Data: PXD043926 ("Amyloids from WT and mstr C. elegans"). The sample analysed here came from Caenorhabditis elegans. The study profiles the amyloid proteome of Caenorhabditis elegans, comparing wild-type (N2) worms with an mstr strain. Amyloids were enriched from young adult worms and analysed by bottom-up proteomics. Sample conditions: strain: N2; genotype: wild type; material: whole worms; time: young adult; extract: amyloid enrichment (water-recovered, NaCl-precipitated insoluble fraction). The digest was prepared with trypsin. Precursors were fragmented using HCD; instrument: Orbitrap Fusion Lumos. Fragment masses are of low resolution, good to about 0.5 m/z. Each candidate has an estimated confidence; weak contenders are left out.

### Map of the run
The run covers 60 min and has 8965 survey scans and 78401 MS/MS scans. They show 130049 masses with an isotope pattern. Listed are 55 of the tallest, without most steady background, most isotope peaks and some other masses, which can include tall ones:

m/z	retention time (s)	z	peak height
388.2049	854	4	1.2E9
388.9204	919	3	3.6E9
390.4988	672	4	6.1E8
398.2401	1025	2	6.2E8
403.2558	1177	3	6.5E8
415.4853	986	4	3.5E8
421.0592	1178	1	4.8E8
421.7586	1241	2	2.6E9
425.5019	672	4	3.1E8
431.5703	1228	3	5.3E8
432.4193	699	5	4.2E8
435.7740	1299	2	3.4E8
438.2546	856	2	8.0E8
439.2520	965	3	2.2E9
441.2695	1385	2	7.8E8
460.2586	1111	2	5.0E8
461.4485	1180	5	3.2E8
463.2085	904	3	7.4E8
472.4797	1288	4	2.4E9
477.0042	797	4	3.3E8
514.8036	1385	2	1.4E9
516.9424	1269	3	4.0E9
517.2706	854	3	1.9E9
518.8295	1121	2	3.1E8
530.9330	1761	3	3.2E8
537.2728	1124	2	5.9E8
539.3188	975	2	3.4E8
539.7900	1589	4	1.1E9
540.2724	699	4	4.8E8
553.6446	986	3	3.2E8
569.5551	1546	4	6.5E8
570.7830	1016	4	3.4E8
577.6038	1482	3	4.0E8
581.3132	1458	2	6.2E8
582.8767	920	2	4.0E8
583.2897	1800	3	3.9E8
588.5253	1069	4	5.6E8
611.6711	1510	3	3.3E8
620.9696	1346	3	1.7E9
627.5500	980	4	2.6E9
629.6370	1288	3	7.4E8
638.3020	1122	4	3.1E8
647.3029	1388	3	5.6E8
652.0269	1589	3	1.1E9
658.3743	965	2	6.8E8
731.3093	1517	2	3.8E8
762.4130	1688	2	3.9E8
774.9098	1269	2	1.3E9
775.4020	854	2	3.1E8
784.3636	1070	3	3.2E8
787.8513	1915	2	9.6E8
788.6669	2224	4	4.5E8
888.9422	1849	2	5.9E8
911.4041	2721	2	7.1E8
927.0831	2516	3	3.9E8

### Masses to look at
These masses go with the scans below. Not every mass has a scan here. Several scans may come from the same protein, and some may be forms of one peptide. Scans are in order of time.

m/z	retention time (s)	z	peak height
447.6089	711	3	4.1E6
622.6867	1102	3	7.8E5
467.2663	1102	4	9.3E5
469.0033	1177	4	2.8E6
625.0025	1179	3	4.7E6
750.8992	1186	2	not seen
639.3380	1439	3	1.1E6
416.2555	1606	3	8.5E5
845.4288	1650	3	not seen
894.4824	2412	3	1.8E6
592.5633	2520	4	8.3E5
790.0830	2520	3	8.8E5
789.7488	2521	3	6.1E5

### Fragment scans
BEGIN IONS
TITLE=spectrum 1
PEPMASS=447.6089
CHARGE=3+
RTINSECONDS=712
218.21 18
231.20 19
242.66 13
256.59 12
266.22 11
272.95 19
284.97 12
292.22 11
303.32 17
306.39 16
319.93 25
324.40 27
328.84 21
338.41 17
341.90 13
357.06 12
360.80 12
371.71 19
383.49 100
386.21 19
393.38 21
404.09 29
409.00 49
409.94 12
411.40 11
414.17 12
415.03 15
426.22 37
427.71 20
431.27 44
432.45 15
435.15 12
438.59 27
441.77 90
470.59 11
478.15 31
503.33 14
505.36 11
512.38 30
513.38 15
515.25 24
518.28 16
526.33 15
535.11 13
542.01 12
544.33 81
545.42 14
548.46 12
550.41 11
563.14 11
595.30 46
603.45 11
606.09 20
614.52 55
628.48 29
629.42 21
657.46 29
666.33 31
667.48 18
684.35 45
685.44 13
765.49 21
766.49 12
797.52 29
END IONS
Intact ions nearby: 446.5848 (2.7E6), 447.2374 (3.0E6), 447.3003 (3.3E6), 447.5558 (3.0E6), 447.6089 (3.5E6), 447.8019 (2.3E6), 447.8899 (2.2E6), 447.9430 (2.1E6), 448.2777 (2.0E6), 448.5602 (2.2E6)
Top hit: LQRQSAILQKR [high]
From: Large ribosomal subunit protein eL8 (rpl-7A, Q966C6)
Peak identities: 303.32 y2, 431.27 y3, 544.33 y4, 657.46 y5, 550.41 y9++, 614.52 y10++, 526.33 b4, 684.35 b6, 797.52 b7 or y7-H2O, 441.77 precursor-H2O+++, 432.45 y3 M+1, 545.42 y4 M+1, 685.44 b6 M+1

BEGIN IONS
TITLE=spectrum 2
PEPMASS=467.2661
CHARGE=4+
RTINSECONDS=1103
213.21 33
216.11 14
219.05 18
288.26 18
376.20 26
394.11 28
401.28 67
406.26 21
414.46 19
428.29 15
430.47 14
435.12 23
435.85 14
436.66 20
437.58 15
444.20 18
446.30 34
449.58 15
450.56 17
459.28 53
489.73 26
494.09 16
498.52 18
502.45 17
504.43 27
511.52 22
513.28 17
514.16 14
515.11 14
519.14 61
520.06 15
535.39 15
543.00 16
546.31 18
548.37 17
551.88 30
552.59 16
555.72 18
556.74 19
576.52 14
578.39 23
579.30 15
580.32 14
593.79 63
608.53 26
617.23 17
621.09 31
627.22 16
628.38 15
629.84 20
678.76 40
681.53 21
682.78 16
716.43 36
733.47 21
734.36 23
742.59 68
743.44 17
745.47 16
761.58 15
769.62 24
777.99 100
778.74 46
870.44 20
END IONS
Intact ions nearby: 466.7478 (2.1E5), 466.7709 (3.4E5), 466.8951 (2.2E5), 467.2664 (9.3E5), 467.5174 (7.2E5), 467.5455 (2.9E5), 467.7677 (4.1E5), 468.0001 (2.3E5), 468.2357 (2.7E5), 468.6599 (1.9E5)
Top hit: VLVAQDEKLKNNLPER [high]
From: Probable electron transfer flavoprotein subunit alpha, mitochondrial (F27D4.1, Q93615)
Peak identities: 401.28 y3, 870.44 y7, 556.74 y9++, 621.09 y10++, 678.76 y11++, 777.99 y13++, 519.14 y13+++, 213.21 b2, 511.52 b5, 608.53 b6-H2O, 733.47 b13++ or y12-H2O++, 742.59 y6 or y12++

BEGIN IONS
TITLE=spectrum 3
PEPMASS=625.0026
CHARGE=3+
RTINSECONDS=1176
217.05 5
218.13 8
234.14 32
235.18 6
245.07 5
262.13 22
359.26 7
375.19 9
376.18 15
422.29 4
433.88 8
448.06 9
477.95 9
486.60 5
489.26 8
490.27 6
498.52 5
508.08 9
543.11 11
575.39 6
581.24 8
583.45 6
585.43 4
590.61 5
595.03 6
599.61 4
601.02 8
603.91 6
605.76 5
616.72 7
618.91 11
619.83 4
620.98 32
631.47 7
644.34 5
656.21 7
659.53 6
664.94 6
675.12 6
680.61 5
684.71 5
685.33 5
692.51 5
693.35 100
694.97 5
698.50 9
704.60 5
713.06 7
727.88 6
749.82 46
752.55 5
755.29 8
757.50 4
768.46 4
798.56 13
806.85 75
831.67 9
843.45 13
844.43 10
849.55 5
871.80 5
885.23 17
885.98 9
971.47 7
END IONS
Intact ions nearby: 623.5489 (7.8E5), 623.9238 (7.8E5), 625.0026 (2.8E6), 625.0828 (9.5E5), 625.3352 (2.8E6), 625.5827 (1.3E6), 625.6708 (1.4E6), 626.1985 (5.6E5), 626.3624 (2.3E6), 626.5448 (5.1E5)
Top hit: NFNIGQDIQPKKDVTR [very high]
From: Large ribosomal subunit protein eL8 (rpl-7A, Q966C6)
Peak identities: 375.19 y3, 843.45 y7, 422.29 y7++, 971.47 y8, 543.11 y9++, 693.35 y12++, 806.85 y14++, 262.13 b2, 376.18 b3, 489.26 b4, 692.51 b12++, 234.14 a2, 749.82 b13++ or y13++

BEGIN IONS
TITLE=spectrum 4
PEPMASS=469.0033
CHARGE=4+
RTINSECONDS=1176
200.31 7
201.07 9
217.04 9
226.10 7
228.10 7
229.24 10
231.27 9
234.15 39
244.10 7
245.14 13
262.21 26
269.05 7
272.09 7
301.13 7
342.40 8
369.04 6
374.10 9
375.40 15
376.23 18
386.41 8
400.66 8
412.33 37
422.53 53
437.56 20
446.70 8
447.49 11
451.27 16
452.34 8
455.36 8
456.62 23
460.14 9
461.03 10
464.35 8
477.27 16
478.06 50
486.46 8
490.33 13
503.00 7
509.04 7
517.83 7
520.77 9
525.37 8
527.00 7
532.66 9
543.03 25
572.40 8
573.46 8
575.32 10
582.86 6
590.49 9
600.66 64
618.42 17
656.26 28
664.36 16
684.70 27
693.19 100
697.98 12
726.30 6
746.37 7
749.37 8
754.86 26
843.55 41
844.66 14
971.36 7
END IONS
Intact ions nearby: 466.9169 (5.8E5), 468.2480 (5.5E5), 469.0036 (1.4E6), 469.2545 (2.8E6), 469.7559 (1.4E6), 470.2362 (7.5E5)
The same neutral mass as scan 3, at another charge and at about the same time. Shared peaks include that scan's b2, b3, y3, y7, y7++, y9++ and y12++.
Top hit: NFNIGQDIQPKKDVTR [very high]
From: Large ribosomal subunit protein eL8 (rpl-7A, Q966C6)
Peak identities: 375.40 y3, 490.33 y4, 618.42 y5, 746.37 y6, 843.55 y7, 422.53 y7++, 486.46 y8++, 543.03 y9++, 600.66 y10++, 664.36 y11++, 693.19 y12++, 262.21 b2, 376.23 b3, 244.10 b2-H2O, 234.15 a2, 245.14 b2-NH3 or b4++, 844.66 y7 M+1

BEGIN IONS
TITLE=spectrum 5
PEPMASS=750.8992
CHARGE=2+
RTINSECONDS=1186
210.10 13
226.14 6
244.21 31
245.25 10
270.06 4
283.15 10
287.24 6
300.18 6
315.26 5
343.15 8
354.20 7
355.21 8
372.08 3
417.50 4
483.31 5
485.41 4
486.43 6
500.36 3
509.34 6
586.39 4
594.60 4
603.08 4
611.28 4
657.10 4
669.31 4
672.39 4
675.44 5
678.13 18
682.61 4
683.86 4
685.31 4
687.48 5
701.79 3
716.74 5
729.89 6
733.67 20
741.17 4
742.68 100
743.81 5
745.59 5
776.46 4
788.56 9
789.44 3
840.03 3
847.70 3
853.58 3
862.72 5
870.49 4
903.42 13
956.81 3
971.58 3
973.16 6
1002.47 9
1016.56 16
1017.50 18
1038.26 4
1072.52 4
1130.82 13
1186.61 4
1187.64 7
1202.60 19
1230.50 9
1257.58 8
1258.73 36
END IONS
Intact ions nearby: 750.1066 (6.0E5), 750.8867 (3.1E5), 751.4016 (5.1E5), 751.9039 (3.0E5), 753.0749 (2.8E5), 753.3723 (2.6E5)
Top hit: ARNFNIGQDIQPK [moderate]
From: Large ribosomal subunit protein eL8 (rpl-7A, Q966C6), if the peptide is right
Peak identities: 244.21 y2, 372.08 y3, 485.41 y4, 1016.56 b9, 1257.58 b11, 678.13 b12++, 226.14 y2-H2O, 354.20 y3-H2O, 355.21 y3-NH3, 210.10 b2-H2O, 586.39 b5-NH3

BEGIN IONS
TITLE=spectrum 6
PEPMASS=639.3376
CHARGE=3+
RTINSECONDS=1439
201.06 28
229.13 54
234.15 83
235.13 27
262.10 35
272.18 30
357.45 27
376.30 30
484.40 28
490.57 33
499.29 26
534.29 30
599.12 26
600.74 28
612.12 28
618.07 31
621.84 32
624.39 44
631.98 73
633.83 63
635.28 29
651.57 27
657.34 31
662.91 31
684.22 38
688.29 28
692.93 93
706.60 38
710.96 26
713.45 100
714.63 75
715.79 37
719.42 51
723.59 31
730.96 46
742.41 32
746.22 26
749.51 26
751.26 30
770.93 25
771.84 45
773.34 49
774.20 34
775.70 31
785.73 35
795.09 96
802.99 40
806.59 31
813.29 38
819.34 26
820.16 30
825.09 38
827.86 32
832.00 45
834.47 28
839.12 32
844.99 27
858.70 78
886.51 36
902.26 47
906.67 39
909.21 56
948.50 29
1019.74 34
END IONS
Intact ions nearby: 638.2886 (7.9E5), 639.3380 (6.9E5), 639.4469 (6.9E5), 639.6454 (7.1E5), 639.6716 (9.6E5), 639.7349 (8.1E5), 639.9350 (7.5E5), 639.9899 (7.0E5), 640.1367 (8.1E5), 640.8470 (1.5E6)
Compared with scan 3, this peptide measures about 43.00 Da heavier. Recurring here: scan 3's b2 and b3. Moved by the same mass, divided by the ion's charge: that scan's y7 to 886.51, y14++ to 827.86.
Top hit: NFNIGQDIQPK(carb)KDVTR [low] or NFNIGQDIQPKK(carb)DVTR [very low]
These differ only in where the modification sits.
From: Large ribosomal subunit protein eL8 (rpl-7A, Q966C6)
Peak identities, taking the likeliest candidate: 886.51 y7, 621.84 y10++, 770.93 y13++, 827.86 y14++, 262.10 b2, 376.30 b3, 771.84 b13++, 234.15 a2

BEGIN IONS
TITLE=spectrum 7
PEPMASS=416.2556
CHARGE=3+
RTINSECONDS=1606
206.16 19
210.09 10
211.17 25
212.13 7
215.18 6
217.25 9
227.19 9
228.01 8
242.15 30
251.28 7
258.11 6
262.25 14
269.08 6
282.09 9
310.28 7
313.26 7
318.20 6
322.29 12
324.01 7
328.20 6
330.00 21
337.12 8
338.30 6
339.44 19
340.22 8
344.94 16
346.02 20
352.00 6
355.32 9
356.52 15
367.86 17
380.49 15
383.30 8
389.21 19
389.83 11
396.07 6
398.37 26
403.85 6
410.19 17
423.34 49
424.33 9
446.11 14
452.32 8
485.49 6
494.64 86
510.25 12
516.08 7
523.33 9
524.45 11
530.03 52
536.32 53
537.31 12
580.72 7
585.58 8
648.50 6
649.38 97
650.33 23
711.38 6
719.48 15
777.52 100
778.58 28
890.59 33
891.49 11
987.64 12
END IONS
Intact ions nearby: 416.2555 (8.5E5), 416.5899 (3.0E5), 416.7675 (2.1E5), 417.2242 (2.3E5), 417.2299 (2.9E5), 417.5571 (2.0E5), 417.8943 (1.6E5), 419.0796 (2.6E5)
Top hit: STAPIKLLTFR [very high]
From: Probable electron transfer flavoprotein subunit alpha, mitochondrial (F27D4.1, Q93615)
Peak identities: 322.29 y2, 423.34 y3, 536.32 y4, 649.38 y5, 777.52 y6, 389.21 y6++, 890.59 y7, 446.11 y7++, 987.64 y8, 494.64 y8++, 330.00 y8+++, 530.03 y9++, 711.38 b7, 356.52 b7++, 485.49 y8-H2O++, 242.15 b3-H2O, 403.85 b8-H2O++, 424.33 y3 M+1, 537.31 y4 M+1, 650.33 y5 M+1, 778.58 y6 M+1, 891.49 y7 M+1

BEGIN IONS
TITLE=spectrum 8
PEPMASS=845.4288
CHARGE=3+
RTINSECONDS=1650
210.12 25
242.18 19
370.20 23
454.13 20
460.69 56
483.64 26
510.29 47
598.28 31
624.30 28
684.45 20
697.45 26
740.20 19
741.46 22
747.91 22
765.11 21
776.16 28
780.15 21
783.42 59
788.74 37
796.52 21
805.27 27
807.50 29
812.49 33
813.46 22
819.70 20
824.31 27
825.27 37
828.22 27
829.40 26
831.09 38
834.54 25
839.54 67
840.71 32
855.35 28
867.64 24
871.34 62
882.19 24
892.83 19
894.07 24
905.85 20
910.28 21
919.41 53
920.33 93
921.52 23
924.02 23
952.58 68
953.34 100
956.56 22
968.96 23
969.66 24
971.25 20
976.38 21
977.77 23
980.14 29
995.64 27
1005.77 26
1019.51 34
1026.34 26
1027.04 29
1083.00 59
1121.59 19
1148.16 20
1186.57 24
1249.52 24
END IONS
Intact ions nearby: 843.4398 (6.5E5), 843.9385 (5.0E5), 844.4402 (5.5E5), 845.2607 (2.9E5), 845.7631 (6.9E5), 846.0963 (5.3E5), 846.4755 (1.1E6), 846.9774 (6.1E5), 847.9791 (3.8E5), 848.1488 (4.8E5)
Top hit: VAAKLDVSSISDVTEVHSADSFTR [very high]
From: Probable electron transfer flavoprotein subunit alpha, mitochondrial (F27D4.1, Q93615)
Peak identities: 510.29 y4, 783.42 y7, 920.33 y8, 460.69 y8++, 1019.51 y9, 1249.52 y11, 776.16 y14++, 919.41 y17++, 968.96 y18++, 1026.34 y19++, 1083.00 y20++, 788.74 y22+++, 812.49 y23+++, 370.20 b4, 598.28 b6, 697.45 b7, 871.34 b9, 1186.57 b12, 956.56 a10, 242.18 b3 or b5++, 839.54 precursor-H2O+++, 921.52 y8 M+1

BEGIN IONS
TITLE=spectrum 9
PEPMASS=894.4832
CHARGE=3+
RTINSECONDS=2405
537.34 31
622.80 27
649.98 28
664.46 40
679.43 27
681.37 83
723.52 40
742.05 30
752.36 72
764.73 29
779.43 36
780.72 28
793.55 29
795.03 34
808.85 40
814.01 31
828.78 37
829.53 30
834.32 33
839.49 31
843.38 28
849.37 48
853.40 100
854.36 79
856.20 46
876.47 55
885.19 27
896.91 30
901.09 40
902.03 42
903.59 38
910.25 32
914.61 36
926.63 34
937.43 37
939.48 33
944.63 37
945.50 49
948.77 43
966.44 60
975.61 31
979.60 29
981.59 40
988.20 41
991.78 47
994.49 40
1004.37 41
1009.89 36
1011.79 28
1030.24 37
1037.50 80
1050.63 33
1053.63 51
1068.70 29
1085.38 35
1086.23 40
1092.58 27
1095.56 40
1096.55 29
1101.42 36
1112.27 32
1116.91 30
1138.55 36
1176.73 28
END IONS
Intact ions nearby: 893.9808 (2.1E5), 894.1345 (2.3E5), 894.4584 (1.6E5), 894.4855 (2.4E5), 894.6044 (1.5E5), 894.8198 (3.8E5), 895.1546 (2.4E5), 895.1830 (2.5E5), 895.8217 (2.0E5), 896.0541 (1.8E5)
Top hit: VAPVILASQKQFNFTAITAGSSAFGR [high]
From: Probable electron transfer flavoprotein subunit alpha, mitochondrial (F27D4.1, Q93615)
Peak identities: 537.34 y5, 681.37 y7, 752.36 y8, 853.40 y9, 1037.50 y11, 1138.55 y12, 902.03 y17++, 664.46 b7, 1092.58 y21-H2O++, 979.60 a10, 966.44 y10 or y18++

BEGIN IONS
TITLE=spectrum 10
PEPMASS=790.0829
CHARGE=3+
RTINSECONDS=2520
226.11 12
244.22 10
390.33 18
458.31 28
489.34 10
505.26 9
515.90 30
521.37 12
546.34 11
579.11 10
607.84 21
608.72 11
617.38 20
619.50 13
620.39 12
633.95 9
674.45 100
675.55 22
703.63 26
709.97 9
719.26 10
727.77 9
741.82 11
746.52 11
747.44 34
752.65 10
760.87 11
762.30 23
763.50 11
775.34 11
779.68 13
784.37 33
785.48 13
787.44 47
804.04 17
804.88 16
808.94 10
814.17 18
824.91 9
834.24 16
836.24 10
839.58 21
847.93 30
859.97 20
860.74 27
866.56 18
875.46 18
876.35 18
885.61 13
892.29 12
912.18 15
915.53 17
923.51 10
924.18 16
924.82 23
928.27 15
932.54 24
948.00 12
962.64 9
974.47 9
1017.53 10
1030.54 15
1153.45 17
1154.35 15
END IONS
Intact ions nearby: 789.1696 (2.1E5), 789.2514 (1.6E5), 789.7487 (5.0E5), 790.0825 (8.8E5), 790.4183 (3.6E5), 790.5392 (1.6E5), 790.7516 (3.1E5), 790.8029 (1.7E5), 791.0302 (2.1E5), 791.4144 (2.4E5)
Top hit: SGDNFKLIYDLADKLGAGVGASR via the M+1 peak [very high]
From: Probable electron transfer flavoprotein subunit alpha, mitochondrial (F27D4.1, Q93615)
Peak identities: 390.33 y4, 489.34 y5, 546.34 y6, 617.38 y7, 674.45 y8, 787.44 y9, 915.53 y10, 1030.54 y11, 515.90 y11++, 607.84 y13++, 859.97 y17++, 924.18 y18++, 703.63 y20+++, 521.37 b5, 762.30 b7, 875.46 b8, 1153.45 b10, 633.95 b11++, 847.93 b15++, 675.55 y8 M+1, 763.50 b7 M+1, 1154.35 b10 M+1

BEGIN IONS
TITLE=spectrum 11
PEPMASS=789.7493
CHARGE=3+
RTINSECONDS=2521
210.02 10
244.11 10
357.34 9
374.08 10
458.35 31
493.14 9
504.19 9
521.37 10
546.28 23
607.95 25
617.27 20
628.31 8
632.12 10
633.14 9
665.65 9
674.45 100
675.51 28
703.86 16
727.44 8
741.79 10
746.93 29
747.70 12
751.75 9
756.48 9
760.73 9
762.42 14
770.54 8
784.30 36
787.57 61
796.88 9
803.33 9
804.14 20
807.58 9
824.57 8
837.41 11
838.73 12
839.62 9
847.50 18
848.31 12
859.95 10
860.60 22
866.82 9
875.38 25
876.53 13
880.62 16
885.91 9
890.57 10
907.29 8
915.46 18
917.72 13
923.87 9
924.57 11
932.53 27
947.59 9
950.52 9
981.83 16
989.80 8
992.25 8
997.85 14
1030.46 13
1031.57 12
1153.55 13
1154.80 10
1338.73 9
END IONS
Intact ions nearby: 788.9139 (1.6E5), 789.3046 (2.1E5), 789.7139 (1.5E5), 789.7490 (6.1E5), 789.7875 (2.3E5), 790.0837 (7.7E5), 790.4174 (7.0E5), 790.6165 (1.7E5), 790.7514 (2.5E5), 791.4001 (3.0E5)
Top hit: SGDNFKLIYDLADKLGAGVGASR [very high]
From: Probable electron transfer flavoprotein subunit alpha, mitochondrial (F27D4.1, Q93615)
Peak identities: 546.28 y6, 617.27 y7, 674.45 y8, 787.57 y9, 915.46 y10, 458.35 y10++, 1030.46 y11, 607.95 y13++, 746.93 y15++, 803.33 y16++, 859.95 y17++, 923.87 y18++, 997.85 y19++, 374.08 b4, 521.37 b5, 762.42 b7, 875.38 b8, 1153.55 b10, 989.80 b19++, 244.11 y2-H2O, 770.54 y9-NH3, 504.19 b5-NH3, 665.65 y14++ or y19+++, 847.50 b15++ or a8, 675.51 y8 M+1, 876.53 b8 M+1

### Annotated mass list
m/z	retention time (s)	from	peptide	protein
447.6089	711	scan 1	LQRQSAILQKR	rpl-7A
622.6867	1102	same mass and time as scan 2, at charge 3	VLVAQDEKLKNNLPER	F27D4.1
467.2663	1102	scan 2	VLVAQDEKLKNNLPER	F27D4.1
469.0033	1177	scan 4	NFNIGQDIQPKKDVTR	rpl-7A
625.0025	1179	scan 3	NFNIGQDIQPKKDVTR	rpl-7A
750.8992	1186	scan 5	ARNFNIGQDIQPK (uncertain)	rpl-7A, if the peptide is right
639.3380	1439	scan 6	NFNIGQDIQPK(carb)KDVTR (site uncertain)	rpl-7A
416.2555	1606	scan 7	STAPIKLLTFR	F27D4.1
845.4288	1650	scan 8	VAAKLDVSSISDVTEVHSADSFTR	F27D4.1
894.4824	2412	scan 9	VAPVILASQKQFNFTAITAGSSAFGR	F27D4.1
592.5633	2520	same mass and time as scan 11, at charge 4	SGDNFKLIYDLADKLGAGVGASR	F27D4.1
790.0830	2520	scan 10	SGDNFKLIYDLADKLGAGVGASR via the M+1 peak	F27D4.1
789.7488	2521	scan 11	SGDNFKLIYDLADKLGAGVGASR	F27D4.1

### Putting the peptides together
- Scans 1, 3, 4 and 6: 2 peptides of Large ribosomal subunit protein eL8 (rpl-7A, Q966C6). These scans cover residues 39-54 and 64-74 of its 265 residues. Scan 5 may belong here too.
- Scans 2, 7, 8, 9, 10 and 11: 5 peptides of Probable electron transfer flavoprotein subunit alpha, mitochondrial (F27D4.1, Q93615). These scans cover residues 77-118, 124-147, 160-170 and 228-250 of its 332 residues.